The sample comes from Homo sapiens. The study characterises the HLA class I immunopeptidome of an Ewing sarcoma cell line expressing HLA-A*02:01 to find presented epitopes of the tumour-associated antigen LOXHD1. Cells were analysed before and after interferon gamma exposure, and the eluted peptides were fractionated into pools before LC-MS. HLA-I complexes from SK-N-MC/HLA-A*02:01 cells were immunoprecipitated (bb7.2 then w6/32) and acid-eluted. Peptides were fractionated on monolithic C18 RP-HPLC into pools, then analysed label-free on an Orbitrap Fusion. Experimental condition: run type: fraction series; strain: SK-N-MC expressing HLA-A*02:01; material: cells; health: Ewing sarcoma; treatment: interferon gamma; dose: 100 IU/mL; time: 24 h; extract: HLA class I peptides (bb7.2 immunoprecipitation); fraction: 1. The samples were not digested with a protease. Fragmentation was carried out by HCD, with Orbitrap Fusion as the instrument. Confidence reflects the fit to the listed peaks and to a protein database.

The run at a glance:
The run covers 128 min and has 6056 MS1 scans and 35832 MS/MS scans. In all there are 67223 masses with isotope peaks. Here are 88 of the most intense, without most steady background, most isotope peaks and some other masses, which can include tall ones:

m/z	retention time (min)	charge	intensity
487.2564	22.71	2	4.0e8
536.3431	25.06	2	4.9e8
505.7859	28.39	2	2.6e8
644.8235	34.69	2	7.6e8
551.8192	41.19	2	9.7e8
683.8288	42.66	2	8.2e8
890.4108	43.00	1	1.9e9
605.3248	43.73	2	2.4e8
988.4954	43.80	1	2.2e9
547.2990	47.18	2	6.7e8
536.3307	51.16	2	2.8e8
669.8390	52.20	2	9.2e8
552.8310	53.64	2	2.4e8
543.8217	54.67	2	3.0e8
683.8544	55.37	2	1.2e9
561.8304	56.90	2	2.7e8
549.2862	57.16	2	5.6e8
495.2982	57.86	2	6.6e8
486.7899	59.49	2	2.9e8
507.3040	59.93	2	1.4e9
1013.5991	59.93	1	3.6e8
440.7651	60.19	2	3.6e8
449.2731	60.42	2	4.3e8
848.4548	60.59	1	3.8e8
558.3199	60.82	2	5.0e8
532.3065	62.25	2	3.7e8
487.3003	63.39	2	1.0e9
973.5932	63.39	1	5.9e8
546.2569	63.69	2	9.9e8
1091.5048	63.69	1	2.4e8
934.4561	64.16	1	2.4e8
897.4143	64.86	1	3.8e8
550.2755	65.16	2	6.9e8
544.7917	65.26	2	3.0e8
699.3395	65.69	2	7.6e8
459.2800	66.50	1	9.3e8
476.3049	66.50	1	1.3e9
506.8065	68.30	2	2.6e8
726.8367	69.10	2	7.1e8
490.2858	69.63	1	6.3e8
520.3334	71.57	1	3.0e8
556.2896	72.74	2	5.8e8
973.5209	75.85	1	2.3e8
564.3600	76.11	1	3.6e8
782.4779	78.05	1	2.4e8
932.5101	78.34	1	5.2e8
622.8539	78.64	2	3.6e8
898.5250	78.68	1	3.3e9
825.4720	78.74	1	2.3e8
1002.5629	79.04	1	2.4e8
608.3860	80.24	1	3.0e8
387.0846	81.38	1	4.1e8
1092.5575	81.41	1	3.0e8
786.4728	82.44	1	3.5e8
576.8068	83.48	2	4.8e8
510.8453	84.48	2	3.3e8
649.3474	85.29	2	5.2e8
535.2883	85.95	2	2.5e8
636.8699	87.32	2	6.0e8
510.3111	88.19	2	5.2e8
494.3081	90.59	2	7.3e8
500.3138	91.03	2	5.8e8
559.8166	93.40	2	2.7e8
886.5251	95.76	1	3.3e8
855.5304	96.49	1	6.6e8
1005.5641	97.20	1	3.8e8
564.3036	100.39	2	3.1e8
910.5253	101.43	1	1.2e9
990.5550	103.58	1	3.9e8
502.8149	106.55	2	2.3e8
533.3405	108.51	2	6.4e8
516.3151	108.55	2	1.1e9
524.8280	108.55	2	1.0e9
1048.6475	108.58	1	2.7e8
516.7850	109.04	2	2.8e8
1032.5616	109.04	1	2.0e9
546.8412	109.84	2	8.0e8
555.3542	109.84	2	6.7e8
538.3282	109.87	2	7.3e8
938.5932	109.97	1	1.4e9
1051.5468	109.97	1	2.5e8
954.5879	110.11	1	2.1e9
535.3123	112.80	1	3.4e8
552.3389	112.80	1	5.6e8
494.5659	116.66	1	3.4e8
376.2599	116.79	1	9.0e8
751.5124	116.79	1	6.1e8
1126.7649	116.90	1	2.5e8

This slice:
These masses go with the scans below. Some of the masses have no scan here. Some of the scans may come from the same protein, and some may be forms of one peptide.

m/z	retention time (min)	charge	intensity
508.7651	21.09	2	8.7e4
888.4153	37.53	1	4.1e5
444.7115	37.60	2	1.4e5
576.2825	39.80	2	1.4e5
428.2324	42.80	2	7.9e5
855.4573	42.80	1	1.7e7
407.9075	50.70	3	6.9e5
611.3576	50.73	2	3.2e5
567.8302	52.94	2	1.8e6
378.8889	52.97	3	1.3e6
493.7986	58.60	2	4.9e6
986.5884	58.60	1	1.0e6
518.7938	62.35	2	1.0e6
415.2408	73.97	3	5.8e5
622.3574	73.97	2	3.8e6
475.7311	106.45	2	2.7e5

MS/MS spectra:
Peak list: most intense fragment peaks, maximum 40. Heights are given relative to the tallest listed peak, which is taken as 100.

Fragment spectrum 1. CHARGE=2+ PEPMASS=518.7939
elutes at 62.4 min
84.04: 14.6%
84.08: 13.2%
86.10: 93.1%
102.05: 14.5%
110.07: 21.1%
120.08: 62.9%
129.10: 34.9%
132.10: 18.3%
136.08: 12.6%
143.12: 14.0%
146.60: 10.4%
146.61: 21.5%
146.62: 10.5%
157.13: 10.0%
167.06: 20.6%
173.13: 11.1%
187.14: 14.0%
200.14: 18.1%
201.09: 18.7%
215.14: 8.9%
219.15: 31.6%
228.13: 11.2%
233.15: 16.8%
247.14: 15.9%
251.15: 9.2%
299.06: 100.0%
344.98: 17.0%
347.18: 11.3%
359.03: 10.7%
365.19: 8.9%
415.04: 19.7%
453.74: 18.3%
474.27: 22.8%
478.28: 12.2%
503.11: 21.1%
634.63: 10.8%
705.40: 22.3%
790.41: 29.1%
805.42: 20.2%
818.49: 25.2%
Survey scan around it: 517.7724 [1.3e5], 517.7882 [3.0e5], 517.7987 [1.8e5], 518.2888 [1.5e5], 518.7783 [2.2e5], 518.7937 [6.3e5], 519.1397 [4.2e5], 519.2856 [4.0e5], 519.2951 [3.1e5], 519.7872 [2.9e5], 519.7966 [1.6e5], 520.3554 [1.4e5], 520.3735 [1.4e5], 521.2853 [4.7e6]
Best candidate: NLIHVQIEA
How sure: probable, 95%
Alternatives: -
Protein: Procollagen galactosyltransferase 2 (COLGALT2, Q8IYK4)
Ion assignments:
84.04: 14.6% [imm. E-H2O]
84.08: 13.2% [unknown]
86.10: 93.1% [imm. L/I]
102.05: 14.5% [imm. E]
110.07: 21.1% [imm. H]
120.08: 62.9% [unknown]
129.10: 34.9% [unknown]
132.10: 18.3% [unknown]
136.08: 12.6% [unknown]
143.12: 14.0% [unknown]
146.60: 10.4% [unknown]
146.61: 21.5% [unknown]
146.62: 10.5% [unknown]
157.13: 10.0% [unknown]
167.06: 20.6% [unknown]
173.13: 11.1% [unknown]
187.14: 14.0% [unknown]
200.14: 18.1% [a2]
201.09: 18.7% [y2-H2O]
215.14: 8.9% [unknown]
219.15: 31.6% [unknown]
228.13: 11.2% [b2]
233.15: 16.8% [unknown]
247.14: 15.9% [unknown]
251.15: 9.2% [unknown]
299.06: 100.0% [unknown]
344.98: 17.0% [unknown]
347.18: 11.3% [unknown]
359.03: 10.7% [unknown]
365.19: 8.9% [HVQ internal]
415.04: 19.7% [unknown]
453.74: 18.3% [unknown]
474.27: 22.8% [b8++]
478.28: 12.2% [b4]
503.11: 21.1% [unknown]
634.63: 10.8% [unknown]
705.40: 22.3% [b6]
790.41: 29.1% [unknown]
805.42: 20.2% [unknown]
818.49: 25.2% [b7]

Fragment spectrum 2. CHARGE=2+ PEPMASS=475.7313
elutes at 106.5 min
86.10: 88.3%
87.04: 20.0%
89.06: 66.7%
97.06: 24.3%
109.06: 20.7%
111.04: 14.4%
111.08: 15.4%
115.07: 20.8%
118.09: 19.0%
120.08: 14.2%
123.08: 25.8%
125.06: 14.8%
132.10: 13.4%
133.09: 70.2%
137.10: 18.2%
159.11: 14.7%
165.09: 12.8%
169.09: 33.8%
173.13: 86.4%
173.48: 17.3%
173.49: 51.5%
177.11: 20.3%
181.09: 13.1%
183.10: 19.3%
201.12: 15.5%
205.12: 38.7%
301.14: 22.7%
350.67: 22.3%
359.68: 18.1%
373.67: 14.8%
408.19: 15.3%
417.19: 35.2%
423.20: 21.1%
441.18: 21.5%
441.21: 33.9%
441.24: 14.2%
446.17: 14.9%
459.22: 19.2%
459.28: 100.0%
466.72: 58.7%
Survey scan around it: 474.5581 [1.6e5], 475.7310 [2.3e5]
Best candidate: unknown

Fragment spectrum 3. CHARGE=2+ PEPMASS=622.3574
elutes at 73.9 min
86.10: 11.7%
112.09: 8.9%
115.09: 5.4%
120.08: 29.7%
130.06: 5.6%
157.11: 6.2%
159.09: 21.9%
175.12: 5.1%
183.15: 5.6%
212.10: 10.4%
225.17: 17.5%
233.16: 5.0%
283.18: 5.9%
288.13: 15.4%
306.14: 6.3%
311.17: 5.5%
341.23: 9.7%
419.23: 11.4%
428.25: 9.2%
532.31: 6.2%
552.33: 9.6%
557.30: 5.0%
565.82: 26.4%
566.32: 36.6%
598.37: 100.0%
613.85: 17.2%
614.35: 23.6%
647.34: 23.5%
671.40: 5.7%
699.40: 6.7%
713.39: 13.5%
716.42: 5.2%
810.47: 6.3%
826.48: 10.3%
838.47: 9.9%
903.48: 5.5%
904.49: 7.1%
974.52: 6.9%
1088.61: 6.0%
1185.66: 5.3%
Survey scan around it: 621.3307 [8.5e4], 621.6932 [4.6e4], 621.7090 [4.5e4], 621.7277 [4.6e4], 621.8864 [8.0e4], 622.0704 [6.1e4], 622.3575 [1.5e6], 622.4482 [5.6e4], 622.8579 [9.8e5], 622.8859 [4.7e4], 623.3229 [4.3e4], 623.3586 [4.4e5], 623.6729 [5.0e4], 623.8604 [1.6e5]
Best candidate: RLAPNFRWAI
How sure: secure, 99%
Alternatives: -
Protein: Protein BEX3 (BEX3, Q00994)
Ion assignments:
86.10: 11.7% [imm. L/I]
112.09: 8.9% [imm. R-NH3]
115.09: 5.4% [unknown]
120.08: 29.7% [imm. F]
130.06: 5.6% [unknown]
157.11: 6.2% [unknown]
159.09: 21.9% [imm. W]
175.12: 5.1% [unknown]
183.15: 5.6% [unknown]
212.10: 10.4% [unknown]
225.17: 17.5% [unknown]
233.16: 5.0% [unknown]
283.18: 5.9% [unknown]
288.13: 15.4% [unknown]
306.14: 6.3% [unknown]
311.17: 5.5% [unknown]
341.23: 9.7% [b3]
419.23: 11.4% [unknown]
428.25: 9.2% [b7++]
532.31: 6.2% [unknown]
552.33: 9.6% [b5]
557.30: 5.0% [unknown]
565.82: 26.4% [unknown]
566.32: 36.6% [unknown]
598.37: 100.0% [unknown]
613.85: 17.2% [precursor-NH3++]
614.35: 23.6% [precursor-NH3++ iso1]
647.34: 23.5% [unknown]
671.40: 5.7% [a6]
699.40: 6.7% [b6]
713.39: 13.5% [unknown]
716.42: 5.2% [unknown]
810.47: 6.3% [unknown]
826.48: 10.3% [unknown]
838.47: 9.9% [b7-NH3]
903.48: 5.5% [y7]
904.49: 7.1% [unknown]
974.52: 6.9% [y8]
1088.61: 6.0% [unknown]
1185.66: 5.3% [unknown]

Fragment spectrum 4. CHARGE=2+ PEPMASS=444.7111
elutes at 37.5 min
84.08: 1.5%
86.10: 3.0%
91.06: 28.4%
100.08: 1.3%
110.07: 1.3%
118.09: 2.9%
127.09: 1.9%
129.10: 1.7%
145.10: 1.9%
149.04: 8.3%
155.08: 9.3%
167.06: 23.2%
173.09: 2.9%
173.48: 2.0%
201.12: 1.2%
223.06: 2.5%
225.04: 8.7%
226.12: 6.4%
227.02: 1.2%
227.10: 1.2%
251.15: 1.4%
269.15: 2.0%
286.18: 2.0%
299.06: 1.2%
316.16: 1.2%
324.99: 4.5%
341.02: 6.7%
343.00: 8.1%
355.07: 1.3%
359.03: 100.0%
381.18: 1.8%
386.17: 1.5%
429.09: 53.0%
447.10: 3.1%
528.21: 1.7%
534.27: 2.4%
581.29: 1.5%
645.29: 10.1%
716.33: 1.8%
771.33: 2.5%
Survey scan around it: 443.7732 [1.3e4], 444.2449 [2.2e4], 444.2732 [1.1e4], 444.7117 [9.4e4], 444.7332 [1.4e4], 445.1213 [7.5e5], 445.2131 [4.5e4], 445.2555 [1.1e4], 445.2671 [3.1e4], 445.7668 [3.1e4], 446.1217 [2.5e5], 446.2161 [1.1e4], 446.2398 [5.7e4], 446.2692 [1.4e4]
Best candidate: ATAPGPEM(ox)V
How sure: probable, 90%
Alternatives: -
Protein: N-lysine methyltransferase KMT5A (KMT5A, Q9NQR1)
Ion assignments:
84.08: 1.5% [unknown]
86.10: 3.0% [unknown]
91.06: 28.4% [unknown]
100.08: 1.3% [y1-H2O]
110.07: 1.3% [unknown]
118.09: 2.9% [y1]
127.09: 1.9% [unknown]
129.10: 1.7% [unknown]
145.10: 1.9% [a2]
149.04: 8.3% [unknown]
155.08: 9.3% [b2-H2O]
167.06: 23.2% [unknown]
173.09: 2.9% [b2]
173.48: 2.0% [unknown]
201.12: 1.2% [y2-CH4SO]
223.06: 2.5% [unknown]
225.04: 8.7% [unknown]
226.12: 6.4% [b3-H2O]
227.02: 1.2% [unknown]
227.10: 1.2% [unknown]
251.15: 1.4% [unknown]
269.15: 2.0% [unknown]
286.18: 2.0% [unknown]
299.06: 1.2% [unknown]
316.16: 1.2% [unknown]
324.99: 4.5% [unknown]
341.02: 6.7% [unknown]
343.00: 8.1% [unknown]
355.07: 1.3% [unknown]
359.03: 100.0% [unknown]
381.18: 1.8% [unknown]
386.17: 1.5% [unknown]
429.09: 53.0% [unknown]
447.10: 3.1% [unknown]
528.21: 1.7% [unknown]
534.27: 2.4% [unknown]
581.29: 1.5% [y6-CH4SO]
645.29: 10.1% [y6]
716.33: 1.8% [y7]
771.33: 2.5% [b8]

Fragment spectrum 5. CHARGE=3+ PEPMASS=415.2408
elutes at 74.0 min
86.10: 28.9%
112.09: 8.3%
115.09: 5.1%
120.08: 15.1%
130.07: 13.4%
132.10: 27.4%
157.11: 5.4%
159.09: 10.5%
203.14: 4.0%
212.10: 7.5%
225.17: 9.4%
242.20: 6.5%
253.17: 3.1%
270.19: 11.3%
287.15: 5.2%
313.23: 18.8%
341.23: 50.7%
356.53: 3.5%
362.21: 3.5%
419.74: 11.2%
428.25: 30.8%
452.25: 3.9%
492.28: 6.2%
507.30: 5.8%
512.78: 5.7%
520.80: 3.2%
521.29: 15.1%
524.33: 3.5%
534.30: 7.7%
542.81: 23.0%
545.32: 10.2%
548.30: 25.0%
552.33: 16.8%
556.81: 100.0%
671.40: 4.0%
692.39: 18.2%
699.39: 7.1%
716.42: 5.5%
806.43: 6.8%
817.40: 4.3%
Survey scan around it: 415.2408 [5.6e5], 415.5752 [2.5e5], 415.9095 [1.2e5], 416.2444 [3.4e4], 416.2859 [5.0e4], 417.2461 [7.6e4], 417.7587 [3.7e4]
Same neutral mass as scan 3, at another charge and at about the same time. Shared peaks include scan 3's b3, b5, b6 and b7++.
Best candidate: RLAPNFRWAI
How sure: secure, 99%
Alternatives: -
Protein: Protein BEX3 (BEX3, Q00994)
Ion assignments:
86.10: 28.9% [imm. L/I]
112.09: 8.3% [imm. R-NH3]
115.09: 5.1% [unknown]
120.08: 15.1% [imm. F]
130.07: 13.4% [unknown]
132.10: 27.4% [y1]
157.11: 5.4% [unknown]
159.09: 10.5% [imm. W]
203.14: 4.0% [y2]
212.10: 7.5% [PN internal]
225.17: 9.4% [unknown]
242.20: 6.5% [a2]
253.17: 3.1% [b2-NH3]
270.19: 11.3% [b2]
287.15: 5.2% [unknown]
313.23: 18.8% [a3]
341.23: 50.7% [b3]
356.53: 3.5% [unknown]
362.21: 3.5% [unknown]
419.74: 11.2% [b7-NH3++]
428.25: 30.8% [b7++]
452.25: 3.9% [y7++]
492.28: 6.2% [unknown]
507.30: 5.8% [unknown]
512.78: 5.7% [b8-NH3++]
520.80: 3.2% [unknown]
521.29: 15.1% [b8++]
524.33: 3.5% [a5]
534.30: 7.7% [unknown]
542.81: 23.0% [unknown]
545.32: 10.2% [y4]
548.30: 25.0% [b9-NH3++]
552.33: 16.8% [b5]
556.81: 100.0% [b9++]
671.40: 4.0% [a6]
692.39: 18.2% [y5]
699.39: 7.1% [b6]
716.42: 5.5% [unknown]
806.43: 6.8% [y6]
817.40: 4.3% [unknown]

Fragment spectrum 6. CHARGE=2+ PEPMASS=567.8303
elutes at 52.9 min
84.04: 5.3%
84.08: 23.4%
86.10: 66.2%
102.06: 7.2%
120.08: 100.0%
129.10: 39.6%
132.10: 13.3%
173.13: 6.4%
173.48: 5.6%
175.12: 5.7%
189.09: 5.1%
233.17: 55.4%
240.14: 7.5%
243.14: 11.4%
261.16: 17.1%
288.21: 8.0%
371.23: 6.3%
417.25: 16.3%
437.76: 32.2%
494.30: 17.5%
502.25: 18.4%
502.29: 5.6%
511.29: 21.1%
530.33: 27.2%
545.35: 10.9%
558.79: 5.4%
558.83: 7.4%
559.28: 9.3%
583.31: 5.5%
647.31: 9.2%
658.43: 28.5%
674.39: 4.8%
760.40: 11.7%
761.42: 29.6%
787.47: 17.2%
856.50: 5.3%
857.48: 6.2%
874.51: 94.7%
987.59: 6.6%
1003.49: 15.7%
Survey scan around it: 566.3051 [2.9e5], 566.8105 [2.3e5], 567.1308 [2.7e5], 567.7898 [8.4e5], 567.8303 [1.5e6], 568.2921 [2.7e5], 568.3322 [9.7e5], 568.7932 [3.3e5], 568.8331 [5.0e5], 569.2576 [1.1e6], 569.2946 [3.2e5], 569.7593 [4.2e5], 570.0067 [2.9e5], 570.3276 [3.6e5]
Best candidate: FLSEKLERI
How sure: secure, 99%
Alternatives: -
Protein: Selenoprotein F (SELENOF, O60613)
Ion assignments:
84.04: 5.3% [imm. E-H2O]
84.08: 23.4% [imm. K-NH3]
86.10: 66.2% [imm. L/I]
102.06: 7.2% [imm. E]
120.08: 100.0% [imm. F]
129.10: 39.6% [unknown]
132.10: 13.3% [y1]
173.13: 6.4% [unknown]
173.48: 5.6% [unknown]
175.12: 5.7% [unknown]
189.09: 5.1% [unknown]
233.17: 55.4% [a2]
240.14: 7.5% [unknown]
243.14: 11.4% [LE internal]
261.16: 17.1% [b2]
288.21: 8.0% [y2]
371.23: 6.3% [EKL internal]
417.25: 16.3% [y3]
437.76: 32.2% [y7++]
494.30: 17.5% [y8++]
502.25: 18.4% [unknown]
502.29: 5.6% [b8++]
511.29: 21.1% [unknown]
530.33: 27.2% [y4]
545.35: 10.9% [unknown]
558.79: 5.4% [unknown]
558.83: 7.4% [precursor-H2O++]
559.28: 9.3% [unknown]
583.31: 5.5% [unknown]
647.31: 9.2% [unknown]
658.43: 28.5% [y5]
674.39: 4.8% [unknown]
760.40: 11.7% [unknown]
761.42: 29.6% [unknown]
787.47: 17.2% [y6]
856.50: 5.3% [y7-H2O]
857.48: 6.2% [y7-NH3]
874.51: 94.7% [y7]
987.59: 6.6% [y8]
1003.49: 15.7% [unknown]

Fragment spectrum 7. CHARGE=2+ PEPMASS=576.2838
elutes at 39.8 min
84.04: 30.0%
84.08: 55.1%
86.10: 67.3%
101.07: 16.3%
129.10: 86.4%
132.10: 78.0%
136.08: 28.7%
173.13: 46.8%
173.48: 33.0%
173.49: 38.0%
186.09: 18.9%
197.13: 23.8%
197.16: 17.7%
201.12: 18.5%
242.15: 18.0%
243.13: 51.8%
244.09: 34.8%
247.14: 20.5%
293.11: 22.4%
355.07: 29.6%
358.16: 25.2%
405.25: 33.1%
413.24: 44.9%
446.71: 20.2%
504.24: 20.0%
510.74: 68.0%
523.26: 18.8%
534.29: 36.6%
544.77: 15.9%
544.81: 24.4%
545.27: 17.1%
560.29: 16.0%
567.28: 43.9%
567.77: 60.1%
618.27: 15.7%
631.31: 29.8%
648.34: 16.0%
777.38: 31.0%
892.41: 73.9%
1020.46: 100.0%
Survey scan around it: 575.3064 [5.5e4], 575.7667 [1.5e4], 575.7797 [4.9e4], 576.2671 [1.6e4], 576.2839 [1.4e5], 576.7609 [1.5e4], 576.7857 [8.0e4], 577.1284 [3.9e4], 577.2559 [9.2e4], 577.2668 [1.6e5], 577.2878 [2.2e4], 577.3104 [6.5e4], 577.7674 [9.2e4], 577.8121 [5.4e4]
Best candidate: KIYENEDQL
How sure: secure, 99%
Alternatives: -
Protein: Mesoderm induction early response protein 2 (MIER2, Q8N344)
Ion assignments:
84.04: 30.0% [imm. E-H2O]
84.08: 55.1% [imm. K-NH3]
86.10: 67.3% [imm. L/I]
101.07: 16.3% [imm. Q]
129.10: 86.4% [unknown]
132.10: 78.0% [y1]
136.08: 28.7% [imm. Y]
173.13: 46.8% [unknown]
173.48: 33.0% [unknown]
173.49: 38.0% [unknown]
186.09: 18.9% [unknown]
197.13: 23.8% [unknown]
197.16: 17.7% [unknown]
201.12: 18.5% [unknown]
242.15: 18.0% [y2-H2O]
243.13: 51.8% [y2-NH3]
244.09: 34.8% [EN internal]
247.14: 20.5% [unknown]
293.11: 22.4% [YE internal]
355.07: 29.6% [unknown]
358.16: 25.2% [y3-NH3]
405.25: 33.1% [b3]
413.24: 44.9% [unknown]
446.71: 20.2% [b7++]
504.24: 20.0% [y4]
510.74: 68.0% [b8++]
523.26: 18.8% [unknown]
534.29: 36.6% [b4]
544.77: 15.9% [unknown]
544.81: 24.4% [unknown]
545.27: 17.1% [unknown]
560.29: 16.0% [unknown]
567.28: 43.9% [precursor-H2O++]
567.77: 60.1% [precursor-NH3++]
618.27: 15.7% [y5]
631.31: 29.8% [b5-NH3]
648.34: 16.0% [b5]
777.38: 31.0% [b6]
892.41: 73.9% [b7]
1020.46: 100.0% [b8]

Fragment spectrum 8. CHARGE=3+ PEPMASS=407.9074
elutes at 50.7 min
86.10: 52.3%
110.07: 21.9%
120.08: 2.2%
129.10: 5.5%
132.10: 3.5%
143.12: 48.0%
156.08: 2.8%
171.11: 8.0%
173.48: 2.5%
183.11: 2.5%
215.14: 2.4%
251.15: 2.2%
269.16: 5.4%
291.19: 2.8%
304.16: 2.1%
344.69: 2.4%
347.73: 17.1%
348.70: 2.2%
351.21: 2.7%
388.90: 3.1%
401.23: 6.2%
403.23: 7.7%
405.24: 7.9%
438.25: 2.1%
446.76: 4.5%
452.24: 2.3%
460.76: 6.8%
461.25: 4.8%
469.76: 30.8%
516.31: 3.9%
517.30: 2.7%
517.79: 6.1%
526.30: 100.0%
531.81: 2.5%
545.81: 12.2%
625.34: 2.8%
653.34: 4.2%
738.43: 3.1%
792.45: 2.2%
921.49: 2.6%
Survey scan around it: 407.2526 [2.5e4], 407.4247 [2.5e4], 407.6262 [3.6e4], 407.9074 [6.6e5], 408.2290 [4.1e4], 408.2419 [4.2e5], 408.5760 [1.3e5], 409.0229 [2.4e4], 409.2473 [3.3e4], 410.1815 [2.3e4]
Best candidate: GLIEDRRIHL
How sure: secure, 99%
Alternatives: -
Protein: Coiled-coil domain-containing protein 77 (CCDC77, Q9BR77)
Ion assignments:
86.10: 52.3% [imm. L/I]
110.07: 21.9% [imm. H]
120.08: 2.2% [unknown]
129.10: 5.5% [unknown]
132.10: 3.5% [y1]
143.12: 48.0% [a2]
156.08: 2.8% [unknown]
171.11: 8.0% [b2]
173.48: 2.5% [unknown]
183.11: 2.5% [unknown]
215.14: 2.4% [unknown]
251.15: 2.2% [y2-H2O]
269.16: 5.4% [y2]
291.19: 2.8% [unknown]
304.16: 2.1% [unknown]
344.69: 2.4% [unknown]
347.73: 17.1% [y5++]
348.70: 2.2% [unknown]
351.21: 2.7% [y8+++]
388.90: 3.1% [y9+++]
401.23: 6.2% [unknown]
403.23: 7.7% [unknown]
405.24: 7.9% [y6++]
438.25: 2.1% [unknown]
446.76: 4.5% [unknown]
452.24: 2.3% [unknown]
460.76: 6.8% [y7-H2O++]
461.25: 4.8% [y7-NH3++]
469.76: 30.8% [y7++]
516.31: 3.9% [unknown]
517.30: 2.7% [y8-H2O++]
517.79: 6.1% [y8-NH3++]
526.30: 100.0% [y8++]
531.81: 2.5% [unknown]
545.81: 12.2% [b9++]
625.34: 2.8% [unknown]
653.34: 4.2% [unknown]
738.43: 3.1% [unknown]
792.45: 2.2% [y6-NH3]
921.49: 2.6% [y7-NH3]

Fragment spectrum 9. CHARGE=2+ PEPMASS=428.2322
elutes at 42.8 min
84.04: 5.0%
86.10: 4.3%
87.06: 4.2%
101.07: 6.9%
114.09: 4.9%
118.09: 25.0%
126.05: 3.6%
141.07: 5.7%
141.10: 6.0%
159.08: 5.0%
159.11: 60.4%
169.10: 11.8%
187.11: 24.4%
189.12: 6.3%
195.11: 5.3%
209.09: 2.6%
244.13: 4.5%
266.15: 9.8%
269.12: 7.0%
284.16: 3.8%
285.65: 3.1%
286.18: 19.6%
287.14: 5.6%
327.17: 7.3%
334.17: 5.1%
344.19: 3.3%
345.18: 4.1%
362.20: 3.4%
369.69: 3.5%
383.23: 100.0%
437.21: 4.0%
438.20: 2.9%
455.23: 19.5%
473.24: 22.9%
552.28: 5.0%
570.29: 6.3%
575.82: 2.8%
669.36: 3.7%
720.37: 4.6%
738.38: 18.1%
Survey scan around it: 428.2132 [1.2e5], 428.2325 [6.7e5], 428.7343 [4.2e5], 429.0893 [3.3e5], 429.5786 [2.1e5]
Best candidate: SVGTQPPAV
How sure: secure, 99%
Alternatives: -
Protein: Mastermind-like protein 1 (MAML1, Q92585)
Ion assignments:
84.04: 5.0% [imm. Q-NH3]
86.10: 4.3% [unknown]
87.06: 4.2% [unknown]
101.07: 6.9% [imm. Q]
114.09: 4.9% [unknown]
118.09: 25.0% [y1]
126.05: 3.6% [unknown]
141.07: 5.7% [GT-H2O internal]
141.10: 6.0% [unknown]
159.08: 5.0% [GT internal]
159.11: 60.4% [a2]
169.10: 11.8% [b2-H2O]
187.11: 24.4% [b2]
189.12: 6.3% [y2]
195.11: 5.3% [PP internal]
209.09: 2.6% [unknown]
244.13: 4.5% [b3]
266.15: 9.8% [PPA internal]
269.12: 7.0% [GTQ-H2O internal]
284.16: 3.8% [unknown]
285.65: 3.1% [unknown]
286.18: 19.6% [y3]
287.14: 5.6% [GTQ internal]
327.17: 7.3% [b4-H2O]
334.17: 5.1% [unknown]
344.19: 3.3% [unknown]
345.18: 4.1% [b4]
362.20: 3.4% [unknown]
369.69: 3.5% [unknown]
383.23: 100.0% [y4]
437.21: 4.0% [unknown]
438.20: 2.9% [unknown]
455.23: 19.5% [b5-H2O]
473.24: 22.9% [b5]
552.28: 5.0% [b6-H2O]
570.29: 6.3% [b6]
575.82: 2.8% [unknown]
669.36: 3.7% [y7]
720.37: 4.6% [b8-H2O]
738.38: 18.1% [b8]

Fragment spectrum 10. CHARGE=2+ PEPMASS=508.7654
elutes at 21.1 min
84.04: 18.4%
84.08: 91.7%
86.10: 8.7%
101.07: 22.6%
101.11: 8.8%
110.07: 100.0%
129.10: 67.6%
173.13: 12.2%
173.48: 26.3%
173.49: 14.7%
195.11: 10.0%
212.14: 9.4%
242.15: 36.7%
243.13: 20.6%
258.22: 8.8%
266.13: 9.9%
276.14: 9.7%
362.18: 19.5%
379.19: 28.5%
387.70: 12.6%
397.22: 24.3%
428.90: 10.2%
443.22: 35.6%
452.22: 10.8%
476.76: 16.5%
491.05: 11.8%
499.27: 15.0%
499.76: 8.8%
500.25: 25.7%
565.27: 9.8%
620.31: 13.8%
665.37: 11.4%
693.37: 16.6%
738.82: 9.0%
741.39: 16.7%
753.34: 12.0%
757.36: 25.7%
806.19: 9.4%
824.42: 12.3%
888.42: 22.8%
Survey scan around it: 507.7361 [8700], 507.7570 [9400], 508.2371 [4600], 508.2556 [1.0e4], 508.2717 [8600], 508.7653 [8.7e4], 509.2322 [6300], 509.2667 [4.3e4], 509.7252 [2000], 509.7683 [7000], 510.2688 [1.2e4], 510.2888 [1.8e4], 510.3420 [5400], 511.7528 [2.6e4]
Best candidate: KM(ox)SGTVHQI
How sure: probable, 90%
Alternatives: -
Protein: Methyl-CpG-binding domain protein 5 (MBD5, Q9P267)
Ion assignments:
84.04: 18.4% [imm. Q-NH3]
84.08: 91.7% [imm. K-NH3]
86.10: 8.7% [imm. L/I]
101.07: 22.6% [imm. Q]
101.11: 8.8% [a1]
110.07: 100.0% [imm. H]
129.10: 67.6% [unknown]
173.13: 12.2% [unknown]
173.48: 26.3% [unknown]
173.49: 14.7% [unknown]
195.11: 10.0% [unknown]
212.14: 9.4% [b2-CH4SO]
242.15: 36.7% [y2-H2O]
243.13: 20.6% [y2-NH3]
258.22: 8.8% [unknown]
266.13: 9.9% [HQ internal]
276.14: 9.7% [b2]
362.18: 19.5% [unknown]
379.19: 28.5% [b7++]
387.70: 12.6% [unknown]
397.22: 24.3% [y3]
428.90: 10.2% [unknown]
443.22: 35.6% [b8++]
452.22: 10.8% [unknown]
476.76: 16.5% [precursor-CH4SO++]
491.05: 11.8% [unknown]
499.27: 15.0% [unknown]
499.76: 8.8% [precursor-H2O++]
500.25: 25.7% [precursor-NH3++]
565.27: 9.8% [unknown]
620.31: 13.8% [b6]
665.37: 11.4% [unknown]
693.37: 16.6% [b7-CH4SO]
738.82: 9.0% [unknown]
741.39: 16.7% [y7]
753.34: 12.0% [unknown]
757.36: 25.7% [b7]
806.19: 9.4% [unknown]
824.42: 12.3% [y8-CH4SO]
888.42: 22.8% [y8]

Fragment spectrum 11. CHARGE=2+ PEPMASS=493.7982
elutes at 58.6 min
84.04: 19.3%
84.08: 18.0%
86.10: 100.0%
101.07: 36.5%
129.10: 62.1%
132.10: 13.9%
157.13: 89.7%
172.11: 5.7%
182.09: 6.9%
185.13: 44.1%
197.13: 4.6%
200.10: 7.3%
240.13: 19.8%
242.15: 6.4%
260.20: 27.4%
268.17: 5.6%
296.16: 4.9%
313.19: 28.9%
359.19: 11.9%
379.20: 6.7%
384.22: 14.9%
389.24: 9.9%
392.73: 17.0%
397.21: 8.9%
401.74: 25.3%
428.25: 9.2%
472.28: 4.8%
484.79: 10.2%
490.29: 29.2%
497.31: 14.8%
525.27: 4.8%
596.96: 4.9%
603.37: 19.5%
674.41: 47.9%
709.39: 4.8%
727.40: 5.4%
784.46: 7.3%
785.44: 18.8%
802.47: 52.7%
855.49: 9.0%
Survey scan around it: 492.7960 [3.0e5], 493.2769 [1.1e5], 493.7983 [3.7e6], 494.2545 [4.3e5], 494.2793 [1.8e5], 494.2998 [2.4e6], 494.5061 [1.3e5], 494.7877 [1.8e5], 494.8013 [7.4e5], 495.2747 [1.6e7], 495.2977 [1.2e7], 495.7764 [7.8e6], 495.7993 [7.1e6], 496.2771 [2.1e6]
Best candidate: ALQALTEKL
How sure: secure, 99%
Alternatives: -
Protein: Cytoskeleton-associated protein 4 (CKAP4, Q07065)
Ion assignments:
84.04: 19.3% [imm. E-H2O]
84.08: 18.0% [imm. K-NH3]
86.10: 100.0% [imm. L/I]
101.07: 36.5% [imm. Q]
129.10: 62.1% [unknown]
132.10: 13.9% [y1]
157.13: 89.7% [a2]
172.11: 5.7% [QA-CO internal]
182.09: 6.9% [unknown]
185.13: 44.1% [b2]
197.13: 4.6% [unknown]
200.10: 7.3% [QA internal]
240.13: 19.8% [unknown]
242.15: 6.4% [LQ internal]
260.20: 27.4% [y2]
268.17: 5.6% [unknown]
296.16: 4.9% [b3-NH3]
313.19: 28.9% [b3]
359.19: 11.9% [TEK internal]
379.20: 6.7% [unknown]
384.22: 14.9% [b4]
389.24: 9.9% [y3]
392.73: 17.0% [y7-H2O++]
397.21: 8.9% [unknown]
401.74: 25.3% [y7++]
428.25: 9.2% [b8++]
472.28: 4.8% [y4-H2O]
484.79: 10.2% [precursor-H2O++]
490.29: 29.2% [y4]
497.31: 14.8% [b5]
525.27: 4.8% [unknown]
596.96: 4.9% [unknown]
603.37: 19.5% [y5]
674.41: 47.9% [y6]
709.39: 4.8% [b7-H2O]
727.40: 5.4% [b7]
784.46: 7.3% [y7-H2O]
785.44: 18.8% [y7-NH3]
802.47: 52.7% [y7]
855.49: 9.0% [b8]

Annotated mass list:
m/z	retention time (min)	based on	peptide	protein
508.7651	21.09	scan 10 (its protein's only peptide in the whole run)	KM(ox)SGTVHQI	MBD5 (rests on one peptide)
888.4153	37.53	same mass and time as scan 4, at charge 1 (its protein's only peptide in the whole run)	ATAPGPEM(ox)V	KMT5A (rests on one peptide)
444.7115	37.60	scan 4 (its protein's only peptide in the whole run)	ATAPGPEM(ox)V	KMT5A (rests on one peptide)
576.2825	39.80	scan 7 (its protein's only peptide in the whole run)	KIYENEDQL	MIER2 (rests on one peptide)
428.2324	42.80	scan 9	SVGTQPPAV	MAML1
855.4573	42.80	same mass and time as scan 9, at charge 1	SVGTQPPAV	MAML1
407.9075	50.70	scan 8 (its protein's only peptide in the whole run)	GLIEDRRIHL	CCDC77 (rests on one peptide)
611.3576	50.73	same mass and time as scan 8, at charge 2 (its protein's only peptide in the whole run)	GLIEDRRIHL	CCDC77 (rests on one peptide)
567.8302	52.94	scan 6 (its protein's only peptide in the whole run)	FLSEKLERI	SELENOF (rests on one peptide)
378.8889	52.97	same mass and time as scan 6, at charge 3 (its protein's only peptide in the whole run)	FLSEKLERI	SELENOF (rests on one peptide)
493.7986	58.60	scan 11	ALQALTEKL	CKAP4
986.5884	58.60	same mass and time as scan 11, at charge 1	ALQALTEKL	CKAP4
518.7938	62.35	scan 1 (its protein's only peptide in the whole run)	NLIHVQIEA	COLGALT2 (rests on one peptide)
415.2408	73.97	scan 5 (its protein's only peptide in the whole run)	RLAPNFRWAI	BEX3 (rests on one peptide)
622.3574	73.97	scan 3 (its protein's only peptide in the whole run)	RLAPNFRWAI	BEX3 (rests on one peptide)
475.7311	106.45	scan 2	not assigned	-